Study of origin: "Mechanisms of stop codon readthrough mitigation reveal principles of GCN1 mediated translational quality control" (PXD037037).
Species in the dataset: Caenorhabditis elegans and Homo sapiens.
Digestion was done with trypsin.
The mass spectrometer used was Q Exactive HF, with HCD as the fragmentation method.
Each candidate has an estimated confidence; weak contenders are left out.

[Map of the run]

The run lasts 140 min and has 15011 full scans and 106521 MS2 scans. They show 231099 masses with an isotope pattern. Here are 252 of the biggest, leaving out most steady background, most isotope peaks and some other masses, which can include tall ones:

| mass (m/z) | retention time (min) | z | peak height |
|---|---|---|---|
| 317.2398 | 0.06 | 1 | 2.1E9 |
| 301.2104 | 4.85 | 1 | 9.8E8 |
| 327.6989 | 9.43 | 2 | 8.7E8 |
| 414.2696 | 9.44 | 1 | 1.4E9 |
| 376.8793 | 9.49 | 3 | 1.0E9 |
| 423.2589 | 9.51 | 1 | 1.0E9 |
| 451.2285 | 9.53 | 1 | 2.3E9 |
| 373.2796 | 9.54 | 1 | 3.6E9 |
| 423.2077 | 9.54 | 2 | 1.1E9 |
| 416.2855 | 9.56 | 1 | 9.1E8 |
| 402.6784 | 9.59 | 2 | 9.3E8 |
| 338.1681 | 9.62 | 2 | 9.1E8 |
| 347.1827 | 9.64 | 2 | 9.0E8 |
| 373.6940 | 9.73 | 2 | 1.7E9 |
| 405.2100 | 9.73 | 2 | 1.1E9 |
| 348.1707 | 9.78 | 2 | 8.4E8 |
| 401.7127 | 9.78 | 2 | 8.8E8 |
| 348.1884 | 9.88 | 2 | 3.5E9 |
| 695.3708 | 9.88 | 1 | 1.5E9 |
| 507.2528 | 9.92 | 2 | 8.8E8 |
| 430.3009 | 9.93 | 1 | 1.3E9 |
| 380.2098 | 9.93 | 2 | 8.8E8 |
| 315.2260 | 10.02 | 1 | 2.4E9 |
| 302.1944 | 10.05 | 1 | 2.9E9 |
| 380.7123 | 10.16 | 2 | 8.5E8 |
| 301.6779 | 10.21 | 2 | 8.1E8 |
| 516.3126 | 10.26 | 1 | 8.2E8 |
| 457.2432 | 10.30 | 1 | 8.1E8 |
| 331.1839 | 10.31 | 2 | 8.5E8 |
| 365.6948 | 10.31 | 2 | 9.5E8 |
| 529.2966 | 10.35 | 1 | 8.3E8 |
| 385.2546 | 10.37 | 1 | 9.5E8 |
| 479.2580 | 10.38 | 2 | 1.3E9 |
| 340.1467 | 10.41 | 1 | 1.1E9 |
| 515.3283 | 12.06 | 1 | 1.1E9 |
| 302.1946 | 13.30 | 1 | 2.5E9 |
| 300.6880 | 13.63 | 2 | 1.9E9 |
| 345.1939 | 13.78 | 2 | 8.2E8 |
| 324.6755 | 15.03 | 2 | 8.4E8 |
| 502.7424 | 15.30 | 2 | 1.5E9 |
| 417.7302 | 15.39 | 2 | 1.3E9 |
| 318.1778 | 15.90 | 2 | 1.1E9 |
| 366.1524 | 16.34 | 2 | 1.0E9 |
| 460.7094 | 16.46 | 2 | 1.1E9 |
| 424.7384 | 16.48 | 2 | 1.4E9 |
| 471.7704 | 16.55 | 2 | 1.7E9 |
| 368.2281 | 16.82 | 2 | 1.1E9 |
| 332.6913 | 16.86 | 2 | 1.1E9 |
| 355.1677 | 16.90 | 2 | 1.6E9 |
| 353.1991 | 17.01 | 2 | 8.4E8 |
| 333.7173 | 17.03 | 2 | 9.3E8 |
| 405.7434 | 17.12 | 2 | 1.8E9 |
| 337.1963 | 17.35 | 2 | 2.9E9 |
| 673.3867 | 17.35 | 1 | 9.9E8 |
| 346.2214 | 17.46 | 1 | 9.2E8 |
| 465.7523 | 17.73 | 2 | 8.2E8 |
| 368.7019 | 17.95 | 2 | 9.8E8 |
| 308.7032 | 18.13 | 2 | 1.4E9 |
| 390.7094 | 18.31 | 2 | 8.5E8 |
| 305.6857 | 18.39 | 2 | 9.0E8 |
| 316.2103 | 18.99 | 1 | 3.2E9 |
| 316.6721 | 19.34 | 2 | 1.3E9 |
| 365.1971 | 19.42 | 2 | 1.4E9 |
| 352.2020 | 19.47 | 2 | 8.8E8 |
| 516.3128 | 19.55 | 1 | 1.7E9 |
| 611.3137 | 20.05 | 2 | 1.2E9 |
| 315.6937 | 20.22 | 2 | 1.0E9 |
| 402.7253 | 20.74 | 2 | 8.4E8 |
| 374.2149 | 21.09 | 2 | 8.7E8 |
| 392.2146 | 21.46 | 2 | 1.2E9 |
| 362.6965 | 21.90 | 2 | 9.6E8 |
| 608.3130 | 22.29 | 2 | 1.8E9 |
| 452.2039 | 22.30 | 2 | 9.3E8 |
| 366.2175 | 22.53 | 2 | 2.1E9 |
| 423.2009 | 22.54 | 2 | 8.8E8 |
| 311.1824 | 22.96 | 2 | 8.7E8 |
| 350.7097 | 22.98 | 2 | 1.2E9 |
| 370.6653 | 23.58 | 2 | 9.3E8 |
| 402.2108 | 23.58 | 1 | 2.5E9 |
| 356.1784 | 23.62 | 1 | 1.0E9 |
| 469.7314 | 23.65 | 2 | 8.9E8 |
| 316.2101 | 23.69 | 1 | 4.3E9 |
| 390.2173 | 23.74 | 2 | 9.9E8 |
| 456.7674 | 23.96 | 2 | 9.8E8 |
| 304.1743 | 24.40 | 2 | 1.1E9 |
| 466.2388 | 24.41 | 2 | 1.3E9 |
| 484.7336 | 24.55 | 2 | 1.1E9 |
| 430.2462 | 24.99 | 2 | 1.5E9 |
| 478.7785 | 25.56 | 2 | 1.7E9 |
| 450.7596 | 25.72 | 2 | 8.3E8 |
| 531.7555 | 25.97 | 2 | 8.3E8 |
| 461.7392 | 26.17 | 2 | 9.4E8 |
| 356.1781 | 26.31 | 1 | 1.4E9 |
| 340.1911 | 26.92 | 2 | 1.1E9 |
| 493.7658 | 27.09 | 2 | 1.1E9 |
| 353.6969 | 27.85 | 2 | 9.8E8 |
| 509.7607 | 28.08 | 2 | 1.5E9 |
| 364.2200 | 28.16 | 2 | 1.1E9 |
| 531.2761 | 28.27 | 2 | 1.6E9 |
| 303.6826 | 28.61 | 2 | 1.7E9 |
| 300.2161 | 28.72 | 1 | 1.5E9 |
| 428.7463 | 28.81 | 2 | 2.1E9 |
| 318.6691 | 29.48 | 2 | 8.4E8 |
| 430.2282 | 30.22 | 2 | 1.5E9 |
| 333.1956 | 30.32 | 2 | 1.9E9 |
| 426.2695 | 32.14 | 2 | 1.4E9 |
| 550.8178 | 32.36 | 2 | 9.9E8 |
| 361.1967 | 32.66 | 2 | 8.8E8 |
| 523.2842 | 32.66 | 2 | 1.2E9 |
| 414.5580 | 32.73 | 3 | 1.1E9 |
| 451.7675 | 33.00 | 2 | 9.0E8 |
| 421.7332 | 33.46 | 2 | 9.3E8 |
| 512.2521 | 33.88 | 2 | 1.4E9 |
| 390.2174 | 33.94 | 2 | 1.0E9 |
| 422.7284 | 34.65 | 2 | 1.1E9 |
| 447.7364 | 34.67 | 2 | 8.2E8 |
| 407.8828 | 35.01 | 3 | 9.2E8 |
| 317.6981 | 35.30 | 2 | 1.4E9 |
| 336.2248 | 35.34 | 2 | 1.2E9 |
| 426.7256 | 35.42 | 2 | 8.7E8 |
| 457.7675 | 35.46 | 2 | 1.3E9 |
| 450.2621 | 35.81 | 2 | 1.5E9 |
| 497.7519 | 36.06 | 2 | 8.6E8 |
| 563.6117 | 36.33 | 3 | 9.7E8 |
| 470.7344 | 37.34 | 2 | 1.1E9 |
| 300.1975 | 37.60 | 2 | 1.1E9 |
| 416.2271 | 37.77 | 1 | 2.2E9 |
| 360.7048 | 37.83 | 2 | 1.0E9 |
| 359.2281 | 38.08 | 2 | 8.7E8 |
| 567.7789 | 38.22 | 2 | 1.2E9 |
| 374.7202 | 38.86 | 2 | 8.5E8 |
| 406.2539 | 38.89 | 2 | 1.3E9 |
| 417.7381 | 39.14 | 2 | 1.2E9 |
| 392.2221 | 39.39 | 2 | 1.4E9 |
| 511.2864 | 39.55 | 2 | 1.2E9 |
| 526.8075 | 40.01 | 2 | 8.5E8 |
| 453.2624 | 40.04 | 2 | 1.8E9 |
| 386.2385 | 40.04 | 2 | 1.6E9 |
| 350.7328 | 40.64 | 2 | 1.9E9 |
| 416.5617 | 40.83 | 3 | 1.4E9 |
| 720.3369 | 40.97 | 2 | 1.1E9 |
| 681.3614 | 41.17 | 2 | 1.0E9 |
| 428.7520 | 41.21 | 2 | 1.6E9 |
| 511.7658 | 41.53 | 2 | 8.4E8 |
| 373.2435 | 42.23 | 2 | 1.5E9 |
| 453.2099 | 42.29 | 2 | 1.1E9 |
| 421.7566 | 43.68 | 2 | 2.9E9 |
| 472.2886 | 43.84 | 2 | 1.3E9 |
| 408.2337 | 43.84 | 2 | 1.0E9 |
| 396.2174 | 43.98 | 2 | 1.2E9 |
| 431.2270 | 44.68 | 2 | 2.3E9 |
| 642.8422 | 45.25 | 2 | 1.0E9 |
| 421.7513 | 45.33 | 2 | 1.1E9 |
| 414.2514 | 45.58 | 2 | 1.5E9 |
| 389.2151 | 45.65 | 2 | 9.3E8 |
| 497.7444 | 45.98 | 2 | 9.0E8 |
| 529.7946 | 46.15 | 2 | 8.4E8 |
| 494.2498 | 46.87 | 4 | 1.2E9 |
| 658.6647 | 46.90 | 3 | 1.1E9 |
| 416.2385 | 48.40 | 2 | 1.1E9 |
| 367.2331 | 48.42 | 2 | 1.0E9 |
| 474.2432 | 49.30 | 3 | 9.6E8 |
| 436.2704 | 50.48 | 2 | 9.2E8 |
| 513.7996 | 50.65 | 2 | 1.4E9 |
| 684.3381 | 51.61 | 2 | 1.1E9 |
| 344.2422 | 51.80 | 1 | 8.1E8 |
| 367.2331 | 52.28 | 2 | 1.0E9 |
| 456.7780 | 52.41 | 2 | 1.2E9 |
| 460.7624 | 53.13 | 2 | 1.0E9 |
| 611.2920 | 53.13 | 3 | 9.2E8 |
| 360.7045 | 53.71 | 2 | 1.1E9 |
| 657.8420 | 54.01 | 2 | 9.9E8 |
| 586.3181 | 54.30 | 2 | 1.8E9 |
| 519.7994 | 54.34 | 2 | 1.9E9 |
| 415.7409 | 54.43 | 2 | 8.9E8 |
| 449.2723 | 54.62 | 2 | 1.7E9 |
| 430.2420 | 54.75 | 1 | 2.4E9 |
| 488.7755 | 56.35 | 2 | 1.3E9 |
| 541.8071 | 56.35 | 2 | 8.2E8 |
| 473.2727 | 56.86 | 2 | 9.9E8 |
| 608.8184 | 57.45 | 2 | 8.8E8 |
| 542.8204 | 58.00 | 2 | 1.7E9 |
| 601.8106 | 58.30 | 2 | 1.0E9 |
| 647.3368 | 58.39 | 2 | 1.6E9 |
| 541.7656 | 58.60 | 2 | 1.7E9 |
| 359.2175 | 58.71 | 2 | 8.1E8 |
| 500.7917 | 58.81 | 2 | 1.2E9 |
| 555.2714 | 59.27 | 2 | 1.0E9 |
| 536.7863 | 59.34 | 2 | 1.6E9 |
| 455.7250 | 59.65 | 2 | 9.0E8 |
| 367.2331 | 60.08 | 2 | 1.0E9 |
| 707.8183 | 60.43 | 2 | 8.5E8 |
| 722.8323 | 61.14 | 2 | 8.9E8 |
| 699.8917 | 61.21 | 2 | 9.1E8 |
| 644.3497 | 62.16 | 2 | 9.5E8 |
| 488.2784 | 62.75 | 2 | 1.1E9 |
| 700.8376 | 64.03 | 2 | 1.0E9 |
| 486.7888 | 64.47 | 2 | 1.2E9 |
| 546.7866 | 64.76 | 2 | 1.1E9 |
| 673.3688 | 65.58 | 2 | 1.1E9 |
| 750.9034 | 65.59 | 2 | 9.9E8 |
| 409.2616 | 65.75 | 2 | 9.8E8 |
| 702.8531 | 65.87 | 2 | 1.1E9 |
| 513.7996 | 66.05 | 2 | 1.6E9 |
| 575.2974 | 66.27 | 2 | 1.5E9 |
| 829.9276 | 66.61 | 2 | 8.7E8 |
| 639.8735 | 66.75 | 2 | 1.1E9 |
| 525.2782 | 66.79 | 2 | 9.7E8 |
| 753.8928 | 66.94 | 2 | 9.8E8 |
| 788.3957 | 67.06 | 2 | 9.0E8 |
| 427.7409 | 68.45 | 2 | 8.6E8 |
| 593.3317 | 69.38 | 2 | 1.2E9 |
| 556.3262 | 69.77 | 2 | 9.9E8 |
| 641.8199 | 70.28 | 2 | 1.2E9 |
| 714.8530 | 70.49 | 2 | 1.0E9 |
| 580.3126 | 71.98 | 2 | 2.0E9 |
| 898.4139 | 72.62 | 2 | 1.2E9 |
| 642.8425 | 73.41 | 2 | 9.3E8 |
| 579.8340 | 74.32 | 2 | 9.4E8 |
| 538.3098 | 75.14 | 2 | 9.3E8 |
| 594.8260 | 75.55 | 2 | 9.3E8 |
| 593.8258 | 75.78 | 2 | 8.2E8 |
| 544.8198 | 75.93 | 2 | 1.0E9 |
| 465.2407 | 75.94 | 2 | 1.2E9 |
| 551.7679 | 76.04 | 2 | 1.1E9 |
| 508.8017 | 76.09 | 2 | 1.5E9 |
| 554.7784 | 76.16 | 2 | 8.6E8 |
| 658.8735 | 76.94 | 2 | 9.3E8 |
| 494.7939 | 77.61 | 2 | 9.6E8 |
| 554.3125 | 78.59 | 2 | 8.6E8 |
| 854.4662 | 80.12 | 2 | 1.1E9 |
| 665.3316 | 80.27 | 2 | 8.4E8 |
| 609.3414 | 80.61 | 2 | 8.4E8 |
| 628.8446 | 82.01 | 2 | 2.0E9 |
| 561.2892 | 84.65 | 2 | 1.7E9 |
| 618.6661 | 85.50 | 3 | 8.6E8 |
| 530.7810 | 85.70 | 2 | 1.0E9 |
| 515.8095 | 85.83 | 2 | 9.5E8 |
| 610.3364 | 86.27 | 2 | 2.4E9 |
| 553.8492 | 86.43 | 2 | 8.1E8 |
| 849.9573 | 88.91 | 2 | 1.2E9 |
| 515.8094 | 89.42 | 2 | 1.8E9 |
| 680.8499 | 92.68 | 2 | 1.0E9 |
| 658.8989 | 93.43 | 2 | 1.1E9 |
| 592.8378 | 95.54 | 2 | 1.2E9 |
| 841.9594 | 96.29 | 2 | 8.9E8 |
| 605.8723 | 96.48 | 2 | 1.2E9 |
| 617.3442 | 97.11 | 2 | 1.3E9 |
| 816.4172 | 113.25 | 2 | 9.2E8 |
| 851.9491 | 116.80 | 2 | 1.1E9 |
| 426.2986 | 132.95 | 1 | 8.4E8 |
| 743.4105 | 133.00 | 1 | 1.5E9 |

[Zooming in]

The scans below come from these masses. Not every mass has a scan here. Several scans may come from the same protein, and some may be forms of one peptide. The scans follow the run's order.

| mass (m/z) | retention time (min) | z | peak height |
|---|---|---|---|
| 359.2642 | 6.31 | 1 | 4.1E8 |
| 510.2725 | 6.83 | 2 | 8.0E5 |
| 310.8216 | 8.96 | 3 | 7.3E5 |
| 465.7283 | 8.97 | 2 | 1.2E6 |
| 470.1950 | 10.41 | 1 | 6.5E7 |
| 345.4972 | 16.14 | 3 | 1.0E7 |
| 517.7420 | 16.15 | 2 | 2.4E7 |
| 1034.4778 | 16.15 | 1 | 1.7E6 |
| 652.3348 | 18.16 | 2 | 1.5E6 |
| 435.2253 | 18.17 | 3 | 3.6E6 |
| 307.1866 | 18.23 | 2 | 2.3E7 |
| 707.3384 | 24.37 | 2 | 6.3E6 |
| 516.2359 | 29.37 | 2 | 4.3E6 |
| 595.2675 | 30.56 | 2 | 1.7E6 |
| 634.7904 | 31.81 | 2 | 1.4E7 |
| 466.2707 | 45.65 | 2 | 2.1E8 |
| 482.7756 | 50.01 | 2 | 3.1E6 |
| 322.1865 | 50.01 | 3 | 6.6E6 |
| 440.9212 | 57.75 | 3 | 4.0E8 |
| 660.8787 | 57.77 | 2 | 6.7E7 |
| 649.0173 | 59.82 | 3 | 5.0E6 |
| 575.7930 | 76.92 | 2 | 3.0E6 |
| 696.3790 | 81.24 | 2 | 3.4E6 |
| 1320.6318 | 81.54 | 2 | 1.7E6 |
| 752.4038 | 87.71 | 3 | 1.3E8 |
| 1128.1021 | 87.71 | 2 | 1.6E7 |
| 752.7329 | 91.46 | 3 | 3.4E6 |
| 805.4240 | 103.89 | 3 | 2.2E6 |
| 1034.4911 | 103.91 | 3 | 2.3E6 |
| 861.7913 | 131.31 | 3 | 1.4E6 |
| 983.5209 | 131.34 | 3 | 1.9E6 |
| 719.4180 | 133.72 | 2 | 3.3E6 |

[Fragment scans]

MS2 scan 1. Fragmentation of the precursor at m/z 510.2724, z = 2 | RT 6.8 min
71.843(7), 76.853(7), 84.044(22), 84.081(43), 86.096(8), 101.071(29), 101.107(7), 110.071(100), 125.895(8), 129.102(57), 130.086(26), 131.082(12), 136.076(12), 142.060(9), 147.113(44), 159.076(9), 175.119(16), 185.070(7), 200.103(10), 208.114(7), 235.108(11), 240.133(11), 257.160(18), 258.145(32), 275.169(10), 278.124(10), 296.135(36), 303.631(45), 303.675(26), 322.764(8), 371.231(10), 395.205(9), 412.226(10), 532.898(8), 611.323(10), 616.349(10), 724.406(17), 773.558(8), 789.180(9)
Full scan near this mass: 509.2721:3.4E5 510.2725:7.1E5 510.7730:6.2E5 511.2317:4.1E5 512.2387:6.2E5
Candidate: SAHLQAHQK
Confidence: very strong, 99%
Source protein: Zinc finger protein 226 (ZNF226, Q9NYT6, Homo sapiens) (or a close relative)
What each peak is:
imm. Q-NH3 84.044
imm. K-NH3 84.081
imm. L/I 86.096
imm. Q 101.071
imm. K 101.107
imm. H 110.071
y1-H2O 129.102
y1-NH3 130.086
a2 131.082
y1 147.113
b2 159.076
QA internal 200.103
y2-H2O 257.160
y2-NH3 258.145
y2 275.169
b3-H2O 278.124
b3 296.135
y3-NH3 395.205
y3 412.226
y5 611.323
y6 724.406

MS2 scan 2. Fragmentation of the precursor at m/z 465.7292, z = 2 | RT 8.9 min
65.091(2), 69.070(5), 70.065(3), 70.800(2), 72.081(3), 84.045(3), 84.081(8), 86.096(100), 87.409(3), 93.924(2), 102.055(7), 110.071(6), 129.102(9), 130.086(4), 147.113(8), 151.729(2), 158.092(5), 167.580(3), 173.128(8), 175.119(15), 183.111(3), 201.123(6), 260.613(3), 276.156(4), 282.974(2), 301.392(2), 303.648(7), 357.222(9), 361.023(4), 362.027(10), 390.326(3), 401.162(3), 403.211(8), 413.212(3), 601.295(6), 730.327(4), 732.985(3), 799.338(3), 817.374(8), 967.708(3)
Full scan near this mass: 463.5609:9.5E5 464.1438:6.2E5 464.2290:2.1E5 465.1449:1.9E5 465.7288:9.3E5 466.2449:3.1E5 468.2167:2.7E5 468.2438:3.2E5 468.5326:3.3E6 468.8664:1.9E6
Candidate: ISETSHEK
Confidence: very strong, 99%
Source protein: Centrosomal protein of 95 kDa (CEP95, Q96GE4, Homo sapiens)
What each peak is:
imm. E-H2O 84.045
imm. K-NH3 84.081
imm. L/I 86.096
imm. E 102.055
imm. H 110.071
y1-H2O 129.102
y1-NH3 130.086
y1 147.113
a2 173.128
b2-H2O 183.111
b2 201.123
y2 276.156
y3 413.212
y5 601.295
y6 730.327
y7 817.374

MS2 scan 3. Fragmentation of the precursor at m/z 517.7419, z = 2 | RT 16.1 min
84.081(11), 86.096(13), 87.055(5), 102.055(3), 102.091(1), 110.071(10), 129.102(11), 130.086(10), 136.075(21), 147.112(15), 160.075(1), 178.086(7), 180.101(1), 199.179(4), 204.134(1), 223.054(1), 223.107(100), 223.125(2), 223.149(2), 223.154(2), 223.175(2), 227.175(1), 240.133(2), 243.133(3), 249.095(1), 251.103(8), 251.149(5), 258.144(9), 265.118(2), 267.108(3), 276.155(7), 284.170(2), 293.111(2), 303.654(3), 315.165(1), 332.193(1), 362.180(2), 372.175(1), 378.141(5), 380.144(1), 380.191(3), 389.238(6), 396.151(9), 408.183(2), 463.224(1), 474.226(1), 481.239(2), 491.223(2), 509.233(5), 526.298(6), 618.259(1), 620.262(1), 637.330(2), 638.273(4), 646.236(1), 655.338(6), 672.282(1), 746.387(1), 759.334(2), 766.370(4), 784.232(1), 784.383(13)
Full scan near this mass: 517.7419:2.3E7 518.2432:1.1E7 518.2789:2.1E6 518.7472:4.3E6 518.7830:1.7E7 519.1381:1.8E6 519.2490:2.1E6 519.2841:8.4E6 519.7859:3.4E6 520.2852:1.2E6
Candidate: SYEEHLEK
Confidence: very strong, 99%
Source protein: Small ribosomal subunit protein uS15m (MRPS15, P82914, Homo sapiens)
What each peak is:
imm. K-NH3 84.081
imm. L/I 86.096
imm. E 102.055
imm. H 110.071
y1-H2O 129.102
y1-NH3 130.086
imm. Y 136.075
y1 147.112
a2 223.107
HL-CO internal 223.154
LE internal 243.133
b2 251.103
HL internal 251.149
y2-H2O 258.144
YE-CO internal 265.118
EH internal 267.108
y2 276.155
YE internal 293.111
EHL-H2O internal 362.180
EEH-H2O internal 378.141
b3 380.144
EHL internal 380.191
y3 389.238
EEH internal 396.151
y7 2+ 474.226
prec-NH3 2+ 509.233
y4 526.298
y5-H2O 637.330
y5 655.338
b6 759.334
y6-H2O 766.370
y6 784.383

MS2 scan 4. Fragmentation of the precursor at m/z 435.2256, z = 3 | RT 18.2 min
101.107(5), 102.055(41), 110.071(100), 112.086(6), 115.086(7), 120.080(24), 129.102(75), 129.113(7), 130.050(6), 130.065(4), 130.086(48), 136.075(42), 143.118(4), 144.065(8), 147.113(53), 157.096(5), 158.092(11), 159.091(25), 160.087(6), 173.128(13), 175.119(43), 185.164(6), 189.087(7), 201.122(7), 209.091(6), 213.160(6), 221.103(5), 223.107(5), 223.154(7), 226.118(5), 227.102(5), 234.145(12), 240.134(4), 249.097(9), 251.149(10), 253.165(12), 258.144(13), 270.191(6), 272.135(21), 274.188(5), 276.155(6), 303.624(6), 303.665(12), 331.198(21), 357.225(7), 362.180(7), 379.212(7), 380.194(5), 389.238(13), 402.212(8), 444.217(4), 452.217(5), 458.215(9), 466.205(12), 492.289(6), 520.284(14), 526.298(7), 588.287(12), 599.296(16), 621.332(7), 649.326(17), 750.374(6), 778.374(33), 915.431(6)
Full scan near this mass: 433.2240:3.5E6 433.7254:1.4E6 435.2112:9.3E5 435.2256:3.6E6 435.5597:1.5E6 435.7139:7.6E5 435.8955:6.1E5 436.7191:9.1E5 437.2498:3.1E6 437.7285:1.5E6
Relative to scan 3, this peptide measures about 269.19 Da heavier. Shared peaks include scan 3's y1, y2, y3 and y4. Moved by the same mass: that scan's b2 to 520.284 (b4 here), b3 to 649.326 (b5 here).
Candidate: IRSYEEHLEK
Confidence: very strong, 99%
Source protein: Small ribosomal subunit protein uS15m (MRPS15, P82914, Homo sapiens)
What each peak is:
imm. K 101.107
imm. E 102.055
imm. H 110.071
imm. R-NH3 112.086
y1-H2O 129.102
imm. R 129.113
y1-NH3 130.086
imm. Y 136.075
y1 147.113
HL-CO internal 223.154
HL internal 251.149
b2-NH3 253.165
y2-H2O 258.144
b2 270.191
y2 276.155
b3 357.225
EHL-H2O internal 362.180
EHL internal 380.194
y3 389.238
b7 2+ 458.215
a4 492.289
b4 520.284
y4 526.298
a5 621.332
b5 649.326
a6 750.374
b6 778.374
b7 915.431

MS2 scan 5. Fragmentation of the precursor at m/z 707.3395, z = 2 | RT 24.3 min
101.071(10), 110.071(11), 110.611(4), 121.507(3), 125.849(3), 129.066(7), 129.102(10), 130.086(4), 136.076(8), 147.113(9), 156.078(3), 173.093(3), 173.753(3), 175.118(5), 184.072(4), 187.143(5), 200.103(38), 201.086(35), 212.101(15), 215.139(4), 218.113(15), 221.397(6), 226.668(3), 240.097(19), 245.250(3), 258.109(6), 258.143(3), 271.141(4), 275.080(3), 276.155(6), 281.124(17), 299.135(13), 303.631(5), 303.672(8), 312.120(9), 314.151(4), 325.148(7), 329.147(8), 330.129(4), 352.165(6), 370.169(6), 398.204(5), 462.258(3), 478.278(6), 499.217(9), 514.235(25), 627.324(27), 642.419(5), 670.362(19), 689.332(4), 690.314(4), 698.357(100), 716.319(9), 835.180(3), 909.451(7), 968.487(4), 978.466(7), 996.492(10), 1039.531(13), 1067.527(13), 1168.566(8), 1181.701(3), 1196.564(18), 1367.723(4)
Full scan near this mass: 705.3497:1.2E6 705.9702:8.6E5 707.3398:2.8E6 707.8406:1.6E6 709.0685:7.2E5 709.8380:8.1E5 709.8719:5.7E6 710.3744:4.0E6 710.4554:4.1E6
Candidate: RNQDLAPNSAEQA
Confidence: very strong, 99%
Source protein: Interleukin enhancer-binding factor 2 (ILF2, Q12905, Homo sapiens)
What each peak is:
imm. Q 101.071
y2-H2O 200.103
y2-NH3 201.086
PN internal 212.101
y2 218.113
EQ-H2O internal 240.097
EQ internal 258.109
PNS-H2O internal 281.124
PNS internal 299.135
y3-H2O 329.147
y3-NH3 330.129
APNS internal 370.169
b7 2+ 398.204
PNSAE internal 499.217
b4 514.235
b5 627.324
a6 670.362
b6 698.357
y7 716.319
b8 909.451
a9 968.487
b9-H2O 978.466
b9 996.492
a10 1039.531
b10 1067.527
a11 1168.566
b11 1196.564

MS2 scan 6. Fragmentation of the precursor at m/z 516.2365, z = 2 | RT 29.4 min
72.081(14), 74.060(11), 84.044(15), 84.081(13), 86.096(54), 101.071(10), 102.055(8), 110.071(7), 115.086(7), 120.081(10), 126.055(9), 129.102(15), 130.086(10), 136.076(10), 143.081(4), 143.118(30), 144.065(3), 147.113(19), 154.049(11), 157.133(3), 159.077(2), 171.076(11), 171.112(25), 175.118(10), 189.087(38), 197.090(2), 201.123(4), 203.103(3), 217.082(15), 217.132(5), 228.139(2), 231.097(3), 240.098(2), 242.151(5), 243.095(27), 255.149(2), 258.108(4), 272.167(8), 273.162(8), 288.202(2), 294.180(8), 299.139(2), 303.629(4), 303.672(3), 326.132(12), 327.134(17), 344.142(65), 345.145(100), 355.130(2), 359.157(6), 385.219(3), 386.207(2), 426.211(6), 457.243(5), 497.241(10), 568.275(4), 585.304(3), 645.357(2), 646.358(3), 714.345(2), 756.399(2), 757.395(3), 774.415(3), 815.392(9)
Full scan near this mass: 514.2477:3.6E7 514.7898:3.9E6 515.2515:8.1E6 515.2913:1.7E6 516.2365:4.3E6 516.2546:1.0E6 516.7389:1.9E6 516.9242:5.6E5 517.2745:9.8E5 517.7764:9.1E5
Candidate: SETEQYFK
Confidence: very strong, 99%
Source protein: Centrosomal protein of 95 kDa (CEP95, Q96GE4, Homo sapiens)
What each peak is:
imm. T 74.060
imm. E-H2O 84.044
imm. K-NH3 84.081
imm. Q 101.071
imm. E 102.055
imm. F 120.081
y1-H2O 129.102
y1-NH3 130.086
imm. Y 136.076
y1 147.113
a2 189.087
b2 217.082
y2 294.180
y3 457.243
y4-NH3 568.275
y4 585.304
y5 714.345
y6 815.392

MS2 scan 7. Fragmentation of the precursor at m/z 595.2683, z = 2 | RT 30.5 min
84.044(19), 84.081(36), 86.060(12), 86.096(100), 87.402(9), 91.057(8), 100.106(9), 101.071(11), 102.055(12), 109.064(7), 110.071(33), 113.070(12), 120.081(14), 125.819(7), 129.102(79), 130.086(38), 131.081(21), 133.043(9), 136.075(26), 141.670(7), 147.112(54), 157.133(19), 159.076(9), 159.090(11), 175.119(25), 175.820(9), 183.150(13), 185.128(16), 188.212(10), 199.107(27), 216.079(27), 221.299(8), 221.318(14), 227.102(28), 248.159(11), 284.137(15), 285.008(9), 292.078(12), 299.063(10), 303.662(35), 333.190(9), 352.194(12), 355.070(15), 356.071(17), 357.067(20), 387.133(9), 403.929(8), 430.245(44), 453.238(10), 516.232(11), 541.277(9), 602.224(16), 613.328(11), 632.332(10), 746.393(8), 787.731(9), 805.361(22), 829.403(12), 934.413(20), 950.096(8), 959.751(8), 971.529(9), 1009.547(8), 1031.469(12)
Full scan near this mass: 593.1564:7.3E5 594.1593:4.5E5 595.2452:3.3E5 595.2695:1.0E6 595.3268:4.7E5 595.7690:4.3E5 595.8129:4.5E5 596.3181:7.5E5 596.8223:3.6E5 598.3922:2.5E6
Candidate: GTPEC[Carbamidomethyl]SQPWK
Confidence: very strong, 99%
Source protein: Centrosomal protein of 95 kDa (CEP95, Q96GE4, Homo sapiens)
What each peak is:
imm. E-H2O 84.044
imm. K-NH3 84.081
imm. Q 101.071
imm. E 102.055
y1-H2O 129.102
y1-NH3 130.086
a2 131.081
imm. C(cam) 133.043
y1 147.112
b2 159.076
imm. W 159.090
y2 333.190
PEC[Carbamidomethyl] internal 387.133
y3 430.245
y8 2+ 516.232
y4-NH3 541.277
PEC[Carbamidomethyl]SQ internal 602.224
y6 805.361
y7 934.413
y8 1031.469

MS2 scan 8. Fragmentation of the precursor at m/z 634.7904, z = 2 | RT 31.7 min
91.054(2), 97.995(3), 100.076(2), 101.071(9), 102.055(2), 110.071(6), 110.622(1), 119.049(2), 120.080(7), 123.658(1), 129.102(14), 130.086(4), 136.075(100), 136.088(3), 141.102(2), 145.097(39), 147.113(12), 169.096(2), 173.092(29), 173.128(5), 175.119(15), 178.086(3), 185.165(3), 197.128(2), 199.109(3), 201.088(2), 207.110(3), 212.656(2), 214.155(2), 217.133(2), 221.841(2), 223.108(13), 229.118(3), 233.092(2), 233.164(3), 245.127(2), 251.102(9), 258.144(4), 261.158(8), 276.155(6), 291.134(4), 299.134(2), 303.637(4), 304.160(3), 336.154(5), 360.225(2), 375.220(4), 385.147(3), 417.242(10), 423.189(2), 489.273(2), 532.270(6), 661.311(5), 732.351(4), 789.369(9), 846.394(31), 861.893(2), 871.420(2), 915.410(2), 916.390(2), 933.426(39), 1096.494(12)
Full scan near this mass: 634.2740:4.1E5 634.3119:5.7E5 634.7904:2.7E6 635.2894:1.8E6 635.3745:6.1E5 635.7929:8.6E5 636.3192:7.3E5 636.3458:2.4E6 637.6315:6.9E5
Candidate: TAYSGGAEDLER
Confidence: very strong, 99%
Source protein: RNA-binding motif protein, X-linked 2 (RBMX2, Q9Y388, Homo sapiens)
What each peak is:
imm. E 102.055
imm. Y 136.075
a2 145.097
b2 173.092
y1 175.119
AE internal 201.088
YS-CO internal 223.108
DL internal 229.118
YS-H2O internal 233.092
YS internal 251.102
y2 304.160
b3 336.154
y3 417.242
b4 423.189
y4 532.270
y5 661.311
y6 732.351
y7 789.369
y8 846.394
y9-H2O 915.410
y9-NH3 916.390
y9 933.426
y10 1096.494

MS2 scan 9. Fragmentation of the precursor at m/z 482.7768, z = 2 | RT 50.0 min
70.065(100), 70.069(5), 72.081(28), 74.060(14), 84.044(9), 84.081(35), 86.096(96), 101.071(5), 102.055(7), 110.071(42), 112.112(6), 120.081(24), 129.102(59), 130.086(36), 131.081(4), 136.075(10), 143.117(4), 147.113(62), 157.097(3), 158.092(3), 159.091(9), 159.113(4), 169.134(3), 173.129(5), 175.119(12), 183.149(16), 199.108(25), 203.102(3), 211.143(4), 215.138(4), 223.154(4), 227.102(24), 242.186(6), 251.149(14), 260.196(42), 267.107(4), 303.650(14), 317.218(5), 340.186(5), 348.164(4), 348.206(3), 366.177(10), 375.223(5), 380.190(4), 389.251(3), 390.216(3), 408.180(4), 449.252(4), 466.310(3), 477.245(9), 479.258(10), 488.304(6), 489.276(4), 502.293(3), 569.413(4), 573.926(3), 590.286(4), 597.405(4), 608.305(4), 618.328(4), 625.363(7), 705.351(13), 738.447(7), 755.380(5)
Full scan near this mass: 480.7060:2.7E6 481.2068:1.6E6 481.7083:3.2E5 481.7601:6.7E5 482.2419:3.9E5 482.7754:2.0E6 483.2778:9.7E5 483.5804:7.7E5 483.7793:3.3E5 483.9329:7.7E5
Candidate: PELHLDIK
Confidence: very strong, 99%
Source protein: Interleukin enhancer-binding factor 2 (ILF2, Q12905, Homo sapiens)
What each peak is:
imm. P 70.065
imm. E-H2O 84.044
imm. K-NH3 84.081
imm. L/I 86.096
imm. E 102.055
imm. H 110.071
y1-H2O 129.102
y1-NH3 130.086
y1 147.113
a2 199.108
LH-CO internal 223.154
b2 227.102
y2-H2O 242.186
LH internal 251.149
y2 260.196
b3 340.186
HLD internal 366.177
y3 375.223
ELH internal 380.190
a4 449.252
b4 477.245
LHLD internal 479.258
y4 488.304
y5 625.363
b6 705.351
y6 738.447

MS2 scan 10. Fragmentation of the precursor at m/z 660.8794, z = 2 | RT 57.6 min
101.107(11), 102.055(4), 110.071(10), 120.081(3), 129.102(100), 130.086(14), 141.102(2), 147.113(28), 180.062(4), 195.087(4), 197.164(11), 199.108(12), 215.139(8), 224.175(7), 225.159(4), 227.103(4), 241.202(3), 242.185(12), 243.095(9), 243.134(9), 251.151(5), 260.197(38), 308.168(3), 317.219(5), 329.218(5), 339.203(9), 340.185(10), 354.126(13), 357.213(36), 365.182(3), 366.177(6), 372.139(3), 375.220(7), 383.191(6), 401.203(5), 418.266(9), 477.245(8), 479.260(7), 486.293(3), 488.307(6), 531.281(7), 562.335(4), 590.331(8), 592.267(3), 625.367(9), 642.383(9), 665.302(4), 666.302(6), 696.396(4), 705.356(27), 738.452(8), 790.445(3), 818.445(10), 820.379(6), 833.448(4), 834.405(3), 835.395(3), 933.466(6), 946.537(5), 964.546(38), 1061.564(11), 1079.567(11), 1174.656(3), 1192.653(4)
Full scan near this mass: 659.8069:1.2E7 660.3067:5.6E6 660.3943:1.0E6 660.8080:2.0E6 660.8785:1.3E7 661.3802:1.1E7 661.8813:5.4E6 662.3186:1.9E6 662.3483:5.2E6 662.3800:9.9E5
Compared with scan 9, the neutral mass is about 356.21 Da heavier. The peaks in common include scan 9's y1, y2, y3, y4, y5 and y6. Moved by the same mass: scan 9's b3 to 696.396 (b6 here), b4 to 833.448 (b7 here), b6 to 1061.564 (b9 here).
Candidate: KLDPELHLDIK
Confidence: very strong, 99%
Source protein: Interleukin enhancer-binding factor 2 (ILF2, Q12905, Homo sapiens)
What each peak is:
a1 101.107
imm. E 102.055
imm. H 110.071
y1-H2O 129.102
y1-NH3 130.086
y1 147.113
PE-CO internal 199.108
EL-CO internal 215.139
b2-H2O 224.175
b2-NH3 225.159
PE internal 227.103
b2 242.185
EL internal 243.134
LH internal 251.151
y2 260.197
a3 329.218
b3-H2O 339.203
b3-NH3 340.185
b3 357.213
HLD internal 366.177
y3 375.220
PELH internal 477.245
LHLD internal 479.260
y4 488.307
b9 2+ 531.281
PELHL internal 590.331
y5 625.367
b6 696.396
PELHLD internal 705.356
y6 738.452
b7 833.448
b8 946.537
y8 964.546
b9 1061.564
y9 1079.567
b10 1174.656
y10 1192.653

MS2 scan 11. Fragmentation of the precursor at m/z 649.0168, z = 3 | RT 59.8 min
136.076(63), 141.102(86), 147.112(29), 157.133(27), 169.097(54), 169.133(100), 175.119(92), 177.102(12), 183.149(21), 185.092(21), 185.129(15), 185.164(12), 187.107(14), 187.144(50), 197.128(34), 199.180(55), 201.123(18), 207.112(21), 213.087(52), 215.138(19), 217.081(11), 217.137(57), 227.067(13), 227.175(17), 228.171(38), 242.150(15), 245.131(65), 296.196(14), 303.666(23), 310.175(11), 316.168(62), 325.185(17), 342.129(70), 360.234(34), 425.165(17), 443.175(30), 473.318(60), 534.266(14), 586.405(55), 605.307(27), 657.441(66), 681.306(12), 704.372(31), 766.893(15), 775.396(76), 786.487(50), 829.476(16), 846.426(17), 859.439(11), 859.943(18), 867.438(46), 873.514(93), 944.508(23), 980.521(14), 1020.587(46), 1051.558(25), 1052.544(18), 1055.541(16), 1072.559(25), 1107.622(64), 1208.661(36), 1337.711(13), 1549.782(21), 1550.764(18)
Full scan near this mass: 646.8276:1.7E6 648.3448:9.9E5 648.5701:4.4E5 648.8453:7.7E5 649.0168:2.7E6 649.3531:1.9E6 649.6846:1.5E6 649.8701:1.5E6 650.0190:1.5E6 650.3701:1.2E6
Candidate: VKPAPDETSFSEALLK[Carbamidomethyl]R
Confidence: strong, 90%
Source protein: Interleukin enhancer-binding factor 2 (ILF2, Q12905, Homo sapiens)
What each peak is:
y1 175.119
b2 228.171
PDE internal 342.129
y2 360.234
PDET internal 443.175
y3 473.318
y4 586.405
y5 657.441
y13-NH3 2+ 766.893
y13 2+ 775.396
y6 786.487
y15 2+ 859.439
y15 2+ isotope 859.943
y7 873.514
y8 1020.587
y9 1107.622
y10 1208.661
y11 1337.711
y13 1549.782

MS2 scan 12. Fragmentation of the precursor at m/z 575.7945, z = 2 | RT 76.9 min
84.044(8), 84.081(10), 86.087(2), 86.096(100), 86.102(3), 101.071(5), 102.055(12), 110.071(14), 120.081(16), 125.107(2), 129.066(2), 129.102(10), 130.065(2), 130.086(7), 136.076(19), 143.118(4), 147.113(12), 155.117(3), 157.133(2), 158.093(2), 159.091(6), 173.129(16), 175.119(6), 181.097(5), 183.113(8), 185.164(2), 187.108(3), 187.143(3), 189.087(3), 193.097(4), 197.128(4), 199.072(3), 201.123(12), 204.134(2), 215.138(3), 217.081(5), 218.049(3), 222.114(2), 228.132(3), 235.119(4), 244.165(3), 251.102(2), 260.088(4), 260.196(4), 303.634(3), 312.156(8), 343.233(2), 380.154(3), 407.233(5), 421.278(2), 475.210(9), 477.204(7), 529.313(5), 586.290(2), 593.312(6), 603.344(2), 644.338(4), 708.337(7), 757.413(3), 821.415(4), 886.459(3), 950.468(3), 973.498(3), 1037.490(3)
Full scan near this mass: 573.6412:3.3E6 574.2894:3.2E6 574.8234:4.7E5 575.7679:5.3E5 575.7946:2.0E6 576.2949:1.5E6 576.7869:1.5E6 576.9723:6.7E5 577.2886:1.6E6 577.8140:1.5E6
Candidate: LSELDWM[Oxidation]LK
Confidence: very strong, 99%
Source protein: Centrosomal protein of 95 kDa (CEP95, Q96GE4, Homo sapiens)
What each peak is:
imm. E-H2O 84.044
imm. K-NH3 84.081
imm. L/I 86.096
imm. E 102.055
y1-H2O 129.102
y1-NH3 130.086
y1 147.113
imm. W 159.091
a2 173.129
b2-H2O 183.113
SE-CO internal 189.087
SE-H2O internal 199.072
b2 201.123
SE internal 217.081
y2 260.196
b3-H2O 312.156
y3-CH4SO 343.233
y3 407.233
y4-CH4SO 529.313
y4 593.312
y5-CH4SO 644.338
y5 708.337
y6 821.415
y7-CH4SO 886.459
y7 950.468
y8-CH4SO 973.498
y8 1037.490

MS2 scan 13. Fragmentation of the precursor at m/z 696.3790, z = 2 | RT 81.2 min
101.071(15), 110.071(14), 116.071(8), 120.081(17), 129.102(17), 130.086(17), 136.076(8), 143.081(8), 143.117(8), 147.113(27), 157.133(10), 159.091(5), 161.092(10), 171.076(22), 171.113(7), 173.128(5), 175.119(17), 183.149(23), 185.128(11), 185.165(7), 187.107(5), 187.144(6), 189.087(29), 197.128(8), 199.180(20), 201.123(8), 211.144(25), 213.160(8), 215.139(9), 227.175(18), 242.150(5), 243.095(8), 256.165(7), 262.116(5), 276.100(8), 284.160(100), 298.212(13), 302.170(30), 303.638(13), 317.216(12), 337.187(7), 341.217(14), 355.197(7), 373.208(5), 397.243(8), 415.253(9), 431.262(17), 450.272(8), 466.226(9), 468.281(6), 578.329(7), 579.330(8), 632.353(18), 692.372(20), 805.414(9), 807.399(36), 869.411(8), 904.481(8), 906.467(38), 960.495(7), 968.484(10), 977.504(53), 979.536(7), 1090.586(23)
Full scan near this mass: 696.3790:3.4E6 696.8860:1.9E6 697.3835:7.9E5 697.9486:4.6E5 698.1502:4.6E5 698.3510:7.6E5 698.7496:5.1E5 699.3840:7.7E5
Candidate: STILAVDNFNGIK
Confidence: very strong, 99%
Source protein: RNA-binding motif protein, X-linked 2 (RBMX2, Q9Y388, Homo sapiens)
What each peak is:
imm. F 120.081
y1-H2O 129.102
y1-NH3 130.086
AV-CO internal 143.117
y1 147.113
LA-CO internal 157.133
a2 161.092
b2-H2O 171.076
AV internal 171.113
LA internal 185.128
TI-CO internal 187.144
b2 189.087
TI-H2O internal 197.128
IL-CO internal 199.180
TI internal 215.139
IL internal 227.175
NF internal 262.116
b3-H2O 284.160
ILA internal 298.212
b3 302.170
y3 317.216
b4-H2O 397.243
b4 415.253
y4 431.262
b5-H2O 468.281
y5 578.329
y6 692.372
y7 807.399
y8 906.467
y9 977.504
y10 1090.586

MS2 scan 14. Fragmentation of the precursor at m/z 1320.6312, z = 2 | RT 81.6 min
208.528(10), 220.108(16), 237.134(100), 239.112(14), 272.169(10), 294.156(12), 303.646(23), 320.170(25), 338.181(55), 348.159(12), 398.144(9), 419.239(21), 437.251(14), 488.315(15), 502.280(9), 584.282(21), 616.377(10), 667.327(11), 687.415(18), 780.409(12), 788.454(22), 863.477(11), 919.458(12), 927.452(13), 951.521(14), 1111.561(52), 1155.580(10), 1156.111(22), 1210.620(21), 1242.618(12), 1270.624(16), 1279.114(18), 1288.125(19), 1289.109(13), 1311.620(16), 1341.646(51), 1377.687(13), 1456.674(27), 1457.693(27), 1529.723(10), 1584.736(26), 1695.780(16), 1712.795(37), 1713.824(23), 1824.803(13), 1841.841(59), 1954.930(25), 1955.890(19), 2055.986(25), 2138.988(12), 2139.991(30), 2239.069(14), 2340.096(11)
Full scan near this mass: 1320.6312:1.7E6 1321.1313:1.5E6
Candidate: VHTVM[Oxidation]TLEQQDMVC[Carbamidomethyl]YTAQTLVR via the M+1 peak
Confidence: very strong, 99%
Source protein: Interleukin enhancer-binding factor 2 (ILF2, Q12905, Homo sapiens)
What each peak is:
b2 237.134
HT internal 239.112
b3-H2O 320.170
b3 338.181
TVM[Oxidation] internal 348.159
b4-H2O 419.239
b4 437.251
y4 488.315
b5 584.282
y5 616.377
b6-H2O 667.327
y6 687.415
b7-H2O 780.409
y7 788.454
b8 927.452
y8 951.521
y9 1111.561
y10 1210.620
y21 2+ 1270.624
prec-CH4SO 2+ 1288.125
prec-NH3 2+ 1311.620
y11 1341.646
y12 1456.674
y13 1584.736
y14-NH3 1695.780
y14 1712.795
y15-NH3 1824.803
y15 1841.841
y16 1954.930
y17 2055.986

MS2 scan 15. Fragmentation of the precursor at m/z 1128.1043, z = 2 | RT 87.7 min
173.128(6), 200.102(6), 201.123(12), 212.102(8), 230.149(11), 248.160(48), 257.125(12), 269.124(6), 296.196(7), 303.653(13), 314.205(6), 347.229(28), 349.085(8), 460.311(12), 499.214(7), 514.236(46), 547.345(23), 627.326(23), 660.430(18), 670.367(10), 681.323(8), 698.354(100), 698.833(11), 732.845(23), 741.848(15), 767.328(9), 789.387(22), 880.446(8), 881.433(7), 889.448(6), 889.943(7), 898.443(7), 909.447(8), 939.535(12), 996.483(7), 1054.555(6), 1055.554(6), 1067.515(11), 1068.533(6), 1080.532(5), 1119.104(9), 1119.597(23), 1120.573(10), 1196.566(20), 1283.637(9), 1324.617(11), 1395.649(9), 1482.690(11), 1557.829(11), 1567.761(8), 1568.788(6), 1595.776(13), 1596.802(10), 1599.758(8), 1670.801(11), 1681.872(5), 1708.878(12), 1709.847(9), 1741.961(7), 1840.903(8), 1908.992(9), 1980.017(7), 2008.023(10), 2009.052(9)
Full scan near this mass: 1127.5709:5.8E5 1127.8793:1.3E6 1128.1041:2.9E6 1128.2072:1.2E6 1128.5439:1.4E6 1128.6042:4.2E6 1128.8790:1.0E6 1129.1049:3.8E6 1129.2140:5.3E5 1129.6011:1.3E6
Compared with scan 5, the neutral mass is about 841.53 Da heavier. Shared peaks include that scan's b4, b5, b6, b8, b9, b10 and b11. Moved by the same mass: scan 5's y7 to 1557.829 (y15 here).
Candidate: RNQDLAPNSAEQASILSLVTK
Confidence: very strong, 99%
Source protein: Interleukin enhancer-binding factor 2 (ILF2, Q12905, Homo sapiens)
What each peak is:
SI-CO internal 173.128
QA internal 200.102
SI internal 201.123
PN internal 212.102
y2-H2O 230.149
y2 248.160
SIL-H2O internal 296.196
SIL internal 314.205
y3 347.229
y4 460.311
PNSAE internal 499.214
b4 514.236
y5 547.345
b5 627.326
y6 660.430
b6-NH3 681.323
b6 698.354
b14-H2O 2+ 732.845
b14 2+ 741.848
b15-H2O 2+ 789.387
b17-H2O 2+ 889.448
b17-NH3 2+ 889.943
b17 2+ 898.443
b8 909.447
b9 996.483
b10 1067.515
prec-H2O 2+ 1119.104
prec-NH3 2+ 1119.597
b11 1196.566
b12 1324.617
b13 1395.649
b14 1482.690
y15 1557.829
b15 1595.776
b16 1708.878
y17 1741.961
b18 1908.992
b19 2008.023

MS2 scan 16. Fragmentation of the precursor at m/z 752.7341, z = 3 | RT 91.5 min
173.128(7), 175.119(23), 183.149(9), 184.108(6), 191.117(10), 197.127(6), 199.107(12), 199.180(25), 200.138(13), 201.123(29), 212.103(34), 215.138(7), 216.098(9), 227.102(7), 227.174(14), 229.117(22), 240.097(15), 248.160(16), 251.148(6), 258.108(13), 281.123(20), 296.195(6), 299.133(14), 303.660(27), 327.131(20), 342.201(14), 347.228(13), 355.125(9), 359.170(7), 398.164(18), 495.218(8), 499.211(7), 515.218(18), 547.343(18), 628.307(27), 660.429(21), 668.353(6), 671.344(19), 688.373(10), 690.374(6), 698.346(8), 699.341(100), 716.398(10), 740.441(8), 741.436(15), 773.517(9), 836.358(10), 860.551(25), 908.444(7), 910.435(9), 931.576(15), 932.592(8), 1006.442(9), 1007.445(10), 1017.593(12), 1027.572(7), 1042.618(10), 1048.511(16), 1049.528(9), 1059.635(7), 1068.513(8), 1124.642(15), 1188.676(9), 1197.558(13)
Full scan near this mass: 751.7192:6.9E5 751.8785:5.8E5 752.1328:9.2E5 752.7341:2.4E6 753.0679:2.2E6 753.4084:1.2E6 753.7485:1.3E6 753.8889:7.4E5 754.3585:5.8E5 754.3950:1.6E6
Compared with scan 15, this peptide measures about 0.99 Da heavier. The peaks in common include that scan's y2, y3, y5 and y6. Moved by the same mass: that scan's b4 to 515.218, b5 to 628.307, b6 to 699.341, b8 to 910.435, b10 to 1068.513.
Candidate: RN[Deamidated]QDLAPNSAEQASILSLVTK
Confidence: moderate, 70%
Other possibilities: RNQ[Deamidated]DLAPNSAEQASILSLVTK (very weak, 25%)
Positional isomers that this scan does not fully resolve.
Source protein: Interleukin enhancer-binding factor 2 (ILF2, Q12905, Homo sapiens)
What each peak is under the best match:
y2 248.160
PNS-H2O internal 281.123
PNS internal 299.133
y3 347.228
PNSAE internal 499.211
b4 515.218
y5 547.343
b5 628.307
y6 660.429
a6 671.344
b6 699.341
y7 773.517
y8 860.551
b8 910.435
y9 931.576
y10-NH3 1042.618
y10 1059.635
b10 1068.513
y11 1188.676
b11 1197.558

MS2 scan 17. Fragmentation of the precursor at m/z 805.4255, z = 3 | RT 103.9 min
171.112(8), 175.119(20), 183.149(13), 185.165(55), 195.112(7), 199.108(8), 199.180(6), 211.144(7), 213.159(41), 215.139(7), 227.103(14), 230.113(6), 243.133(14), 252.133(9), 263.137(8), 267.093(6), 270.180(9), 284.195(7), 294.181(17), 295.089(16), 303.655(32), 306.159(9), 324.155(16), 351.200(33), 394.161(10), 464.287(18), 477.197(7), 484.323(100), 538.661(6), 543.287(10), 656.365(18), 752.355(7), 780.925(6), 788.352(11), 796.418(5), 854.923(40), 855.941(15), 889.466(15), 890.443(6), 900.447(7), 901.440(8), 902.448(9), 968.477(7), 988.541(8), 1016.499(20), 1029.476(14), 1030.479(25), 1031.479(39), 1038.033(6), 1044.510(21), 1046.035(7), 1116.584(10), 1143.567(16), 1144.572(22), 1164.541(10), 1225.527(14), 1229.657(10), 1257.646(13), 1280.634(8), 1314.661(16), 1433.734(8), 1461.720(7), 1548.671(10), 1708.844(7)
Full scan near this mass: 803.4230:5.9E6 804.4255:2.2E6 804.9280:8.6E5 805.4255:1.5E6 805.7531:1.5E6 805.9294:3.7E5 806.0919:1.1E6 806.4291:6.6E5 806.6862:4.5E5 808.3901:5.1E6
Candidate: LVLGPPEPPFSHVC[Carbamidomethyl]Q[Deamidated]VGDPVLR
Confidence: strong, 90%
Source protein: Peptide deformylase, mitochondrial (PDF, Q9HBH1, Homo sapiens)
What each peak is:
y1 175.119
a2 185.165
b2 213.159
GPP internal 252.133
VLG internal 270.180
PPE internal 324.155
y4 484.323
y6 656.365
y15 2+ 854.923
y18 2+ 1016.499
y9 1044.510
y10 1143.567
y10 isotope 1144.572
y11 1280.634
y15 1708.844

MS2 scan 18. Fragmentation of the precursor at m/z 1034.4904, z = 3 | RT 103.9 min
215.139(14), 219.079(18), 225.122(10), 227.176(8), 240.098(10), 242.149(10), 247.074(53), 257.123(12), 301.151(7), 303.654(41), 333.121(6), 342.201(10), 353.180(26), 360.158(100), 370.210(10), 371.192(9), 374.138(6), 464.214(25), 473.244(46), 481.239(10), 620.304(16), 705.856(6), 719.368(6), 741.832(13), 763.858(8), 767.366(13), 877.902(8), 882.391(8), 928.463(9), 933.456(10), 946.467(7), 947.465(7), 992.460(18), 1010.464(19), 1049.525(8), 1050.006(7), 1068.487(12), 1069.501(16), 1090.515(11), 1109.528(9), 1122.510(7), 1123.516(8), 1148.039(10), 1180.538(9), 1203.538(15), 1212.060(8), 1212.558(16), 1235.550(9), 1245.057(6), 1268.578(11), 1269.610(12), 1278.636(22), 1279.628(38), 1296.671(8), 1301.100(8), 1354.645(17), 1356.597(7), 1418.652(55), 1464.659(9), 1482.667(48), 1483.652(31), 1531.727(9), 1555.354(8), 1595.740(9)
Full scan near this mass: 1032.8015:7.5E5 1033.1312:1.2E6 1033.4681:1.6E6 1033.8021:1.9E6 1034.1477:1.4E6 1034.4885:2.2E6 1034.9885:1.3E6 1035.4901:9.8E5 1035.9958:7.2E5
Candidate: EIQQLQDM[Oxidation]ITQNDDDVFFRELEAER via the M+3 peak
Confidence: strong, 85%
Other possibilities: something else (very weak, 15%)
Source protein: Centrosomal protein of 95 kDa (CEP95, Q96GE4, Homo sapiens)
What each peak is:
a2 215.139
b2-H2O 225.122
b3-H2O 353.180
b3 371.192
b4-H2O 481.239
y11 2+ 705.856
y14 2+ 877.902
y16 2+ 992.460
y8 1049.525
y18-CH4SO 2+ 1090.515
y18 2+ 1122.510
y20-NH3 2+ 1235.550
y10-NH3 1278.636

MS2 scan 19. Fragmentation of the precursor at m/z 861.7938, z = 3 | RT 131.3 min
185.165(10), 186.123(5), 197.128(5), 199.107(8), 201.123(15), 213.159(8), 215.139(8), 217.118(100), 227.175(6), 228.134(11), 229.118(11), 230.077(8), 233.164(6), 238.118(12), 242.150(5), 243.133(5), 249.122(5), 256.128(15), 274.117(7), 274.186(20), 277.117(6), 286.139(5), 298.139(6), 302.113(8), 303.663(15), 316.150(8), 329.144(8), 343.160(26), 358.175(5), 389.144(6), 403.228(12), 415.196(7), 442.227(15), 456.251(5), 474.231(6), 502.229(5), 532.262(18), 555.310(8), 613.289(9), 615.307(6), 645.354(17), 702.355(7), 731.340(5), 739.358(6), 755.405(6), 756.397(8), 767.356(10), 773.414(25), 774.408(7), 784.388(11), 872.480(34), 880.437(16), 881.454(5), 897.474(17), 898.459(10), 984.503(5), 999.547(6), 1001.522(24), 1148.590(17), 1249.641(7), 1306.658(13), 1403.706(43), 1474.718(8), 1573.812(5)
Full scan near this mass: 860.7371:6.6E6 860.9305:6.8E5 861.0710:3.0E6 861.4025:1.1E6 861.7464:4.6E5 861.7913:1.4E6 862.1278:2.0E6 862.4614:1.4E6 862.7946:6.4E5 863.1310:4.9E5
Candidate: IN[Deamidated]NVIDNLIVAPGTFEVQIEEVR
Confidence: weak, 50%
Other possibilities: INN[Deamidated]VIDNLIVAPGTFEVQIEEVR (weak, 45%)
Positional isomers that this scan does not fully resolve.
Source protein: Interleukin enhancer-binding factor 2 (ILF2, Q12905, Homo sapiens)
What each peak is under the best match:
VI-CO internal 185.165
a2 201.123
VI internal 213.159
IE-CO internal 215.139
LI internal 227.175
NL internal 228.134
b2 229.118
N[Deamidated]N internal 230.077
PGT-H2O internal 238.118
QI internal 242.150
IE internal 243.133
TF internal 249.122
PGT internal 256.128
y2 274.186
FE internal 277.117
N[Deamidated]NV internal 329.144
b3 343.160
y3 403.228
b4 442.227
b5 555.310
y5 645.354
y12 2+ 702.355
y6-H2O 755.405
b7-NH3 767.356
y6 773.414
b7 784.388
y7 872.480
b8-NH3 880.437
b8 897.474
y8-NH3 984.503
y8 1001.522
y9 1148.590
y10 1249.641
y11 1306.658
y12 1403.706
y14 1573.812

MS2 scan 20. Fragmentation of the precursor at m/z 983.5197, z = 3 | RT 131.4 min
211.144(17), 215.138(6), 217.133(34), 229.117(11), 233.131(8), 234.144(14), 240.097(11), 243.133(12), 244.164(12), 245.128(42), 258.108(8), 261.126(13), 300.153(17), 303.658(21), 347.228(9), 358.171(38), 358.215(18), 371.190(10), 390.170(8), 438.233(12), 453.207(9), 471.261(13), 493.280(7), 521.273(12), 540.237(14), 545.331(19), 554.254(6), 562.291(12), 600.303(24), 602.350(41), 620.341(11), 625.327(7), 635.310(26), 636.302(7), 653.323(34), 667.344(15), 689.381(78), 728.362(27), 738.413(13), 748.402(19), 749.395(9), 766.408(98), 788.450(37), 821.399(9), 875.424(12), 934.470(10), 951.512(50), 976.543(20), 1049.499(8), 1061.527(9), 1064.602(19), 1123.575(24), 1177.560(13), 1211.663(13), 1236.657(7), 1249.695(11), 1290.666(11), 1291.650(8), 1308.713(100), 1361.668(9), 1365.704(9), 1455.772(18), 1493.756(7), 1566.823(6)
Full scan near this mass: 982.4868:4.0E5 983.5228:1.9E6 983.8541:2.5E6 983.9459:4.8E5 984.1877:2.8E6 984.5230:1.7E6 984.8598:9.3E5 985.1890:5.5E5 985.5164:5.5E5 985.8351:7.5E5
Candidate: VSEHSLLPLM[Oxidation]LEQFPFLYVSGPTLSK
Confidence: very strong, 99%
Source protein: Centrosomal protein of 95 kDa (CEP95, Q96GE4, Homo sapiens)
What each peak is:
LP internal 211.144
TL internal 215.138
FP-CO internal 217.133
LM[Oxidation]-CO internal 233.131
y2 234.144
EQ-H2O internal 240.097
LE internal 243.133
FP internal 245.128
EQ internal 258.108
LM[Oxidation] internal 261.126
y3 347.228
LEQ internal 371.190
M[Oxidation]LE internal 390.170
b4 453.207
LPLM[Oxidation] internal 471.261
PFLY internal 521.273
b5 540.237
y5 545.331
b10 2+ 562.291
PLM[Oxidation]LE internal 600.303
y6 602.350
PFLYV internal 620.341
a6 625.327
b6-H2O 635.310
b6 653.323
y7 689.381
PLM[Oxidation]LEQ internal 728.362
a7 738.413
b7-H2O 748.402
b7 766.408
y8 788.450
y9 951.512
b9 976.543
y10 1064.602
b10 1123.575
y11 1211.663
b11 1236.657
y12 1308.713
b12 1365.704
y13 1455.772
b13 1493.756
y14-NH3 1566.823

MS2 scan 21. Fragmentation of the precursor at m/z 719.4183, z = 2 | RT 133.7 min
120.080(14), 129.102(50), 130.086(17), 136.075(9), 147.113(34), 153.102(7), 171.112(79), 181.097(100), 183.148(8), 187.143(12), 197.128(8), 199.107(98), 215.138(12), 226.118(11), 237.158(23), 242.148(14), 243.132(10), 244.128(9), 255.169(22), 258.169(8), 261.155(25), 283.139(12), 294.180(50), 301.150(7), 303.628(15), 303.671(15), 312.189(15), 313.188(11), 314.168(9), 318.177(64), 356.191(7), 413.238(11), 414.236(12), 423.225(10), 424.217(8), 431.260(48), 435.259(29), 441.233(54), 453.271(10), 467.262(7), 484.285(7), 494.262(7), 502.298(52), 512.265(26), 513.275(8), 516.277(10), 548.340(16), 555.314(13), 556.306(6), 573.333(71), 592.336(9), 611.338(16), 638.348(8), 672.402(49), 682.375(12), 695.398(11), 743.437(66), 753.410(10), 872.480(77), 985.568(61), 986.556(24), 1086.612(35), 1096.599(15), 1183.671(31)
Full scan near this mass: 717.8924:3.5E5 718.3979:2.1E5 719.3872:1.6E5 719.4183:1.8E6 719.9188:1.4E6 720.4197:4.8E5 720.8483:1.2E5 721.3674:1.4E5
Candidate: [Formyl]-ILPTLEAVAALGNK
Confidence: strong, 85%
Other possibilities: something else (very weak, 15%)
Source protein: Interleukin enhancer-binding factor 2 (ILF2, Q12905, Homo sapiens)
What each peak is:
y1-H2O 129.102
y1-NH3 130.086
y1 147.113
AV internal 171.112
PT-H2O internal 181.097
TL-CO internal 187.143
TL-H2O internal 197.128
PT internal 199.107
TL internal 215.138
b2-H2O 237.158
AVA internal 242.148
LE internal 243.132
y2-NH3 244.128
b2 255.169
y2 261.155
LPT-H2O internal 294.180
y3-NH3 301.150
LPT internal 312.189
AVAA internal 313.188
LEA internal 314.168
y3 318.177
ALGN internal 356.191
LEAV internal 413.238
y4-NH3 414.236
y4 431.260
b4-H2O 435.259
PTLE internal 441.233
b4 453.271
y10-H2O 2+ 484.285
y5 502.298
b5-H2O 548.340
y6-NH3 556.306
y6 573.333
y12 2+ 592.336
PTLEAV internal 611.338
y7 672.402
b6 695.398
y8 743.437
y9 872.480
y10 985.568
y11 1086.612
y12 1183.671

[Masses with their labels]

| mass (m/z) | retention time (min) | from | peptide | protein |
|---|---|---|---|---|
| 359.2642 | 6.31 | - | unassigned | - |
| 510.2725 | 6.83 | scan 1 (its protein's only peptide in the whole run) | SAHLQAHQK | ZNF226 (or a close relative) (rests on one peptide) |
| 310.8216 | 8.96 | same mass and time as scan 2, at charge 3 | ISETSHEK | CEP95 |
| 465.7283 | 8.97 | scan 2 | ISETSHEK | CEP95 |
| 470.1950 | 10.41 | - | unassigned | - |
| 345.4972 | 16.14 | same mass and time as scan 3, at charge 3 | SYEEHLEK | MRPS15 |
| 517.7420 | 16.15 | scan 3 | SYEEHLEK | MRPS15 |
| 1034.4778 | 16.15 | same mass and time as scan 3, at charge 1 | SYEEHLEK | MRPS15 |
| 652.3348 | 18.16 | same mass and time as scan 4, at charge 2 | IRSYEEHLEK | MRPS15 |
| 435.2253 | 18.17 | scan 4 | IRSYEEHLEK | MRPS15 |
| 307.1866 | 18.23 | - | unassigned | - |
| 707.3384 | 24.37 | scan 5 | RNQDLAPNSAEQA | ILF2 |
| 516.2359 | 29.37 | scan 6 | SETEQYFK | CEP95 |
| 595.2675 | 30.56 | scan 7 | GTPEC[Carbamidomethyl]SQPWK | CEP95 |
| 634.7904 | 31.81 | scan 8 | TAYSGGAEDLER | RBMX2 |
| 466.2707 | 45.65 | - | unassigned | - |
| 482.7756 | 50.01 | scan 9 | PELHLDIK | ILF2 |
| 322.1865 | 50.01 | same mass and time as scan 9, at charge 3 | PELHLDIK | ILF2 |
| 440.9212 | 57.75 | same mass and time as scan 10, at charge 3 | KLDPELHLDIK | ILF2 |
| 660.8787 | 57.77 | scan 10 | KLDPELHLDIK | ILF2 |
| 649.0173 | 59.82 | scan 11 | VKPAPDETSFSEALLK[Carbamidomethyl]R | ILF2 |
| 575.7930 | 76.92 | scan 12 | LSELDWM[Oxidation]LK | CEP95 |
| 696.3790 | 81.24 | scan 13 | STILAVDNFNGIK | RBMX2 |
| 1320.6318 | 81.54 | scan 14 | VHTVM[Oxidation]TLEQQDMVC[Carbamidomethyl]YTAQTLVR via the M+1 peak | ILF2 |
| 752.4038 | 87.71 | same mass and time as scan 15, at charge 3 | RNQDLAPNSAEQASILSLVTK | ILF2 |
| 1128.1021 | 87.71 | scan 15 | RNQDLAPNSAEQASILSLVTK | ILF2 |
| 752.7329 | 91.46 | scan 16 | RN[Deamidated]QDLAPNSAEQASILSLVTK (site uncertain) | ILF2 |
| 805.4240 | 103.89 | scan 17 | LVLGPPEPPFSHVC[Carbamidomethyl]Q[Deamidated]VGDPVLR | PDF |
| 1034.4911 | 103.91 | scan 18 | EIQQLQDM[Oxidation]ITQNDDDVFFRELEAER via the M+3 peak | CEP95 |
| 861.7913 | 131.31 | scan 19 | IN[Deamidated]NVIDNLIVAPGTFEVQIEEVR (site uncertain) | ILF2 |
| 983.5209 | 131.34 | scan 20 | VSEHSLLPLM[Oxidation]LEQFPFLYVSGPTLSK | CEP95 |
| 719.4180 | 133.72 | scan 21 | [Formyl]-ILPTLEAVAALGNK | ILF2 |

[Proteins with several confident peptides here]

- Scans 2, 6, 7, 12, 18 and 20: 6 peptides of Centrosomal protein of 95 kDa (CEP95, Q96GE4, Homo sapiens). These scans cover residues 115-130, 379-387, 525-534, 560-585 and 779-803 of its 821 residues.
- Scans 3 and 4: 2 peptides of Small ribosomal subunit protein uS15m (MRPS15, P82914, Homo sapiens). These scans cover residues 136-145 of its 257 residues.
- Scans 5, 9, 10, 11, 14, 15, 16, 19 and 21: 8 peptides of Interleukin enhancer-binding factor 2 (ILF2, Q12905, Homo sapiens). These scans cover residues 44-103, 128-141, 186-196 and 298-319 of its 390 residues.
- Scans 8 and 13: 2 peptides of RNA-binding motif protein, X-linked 2 (RBMX2, Q9Y388, Homo sapiens). These scans cover residues 89-101 and 229-240 of its 322 residues.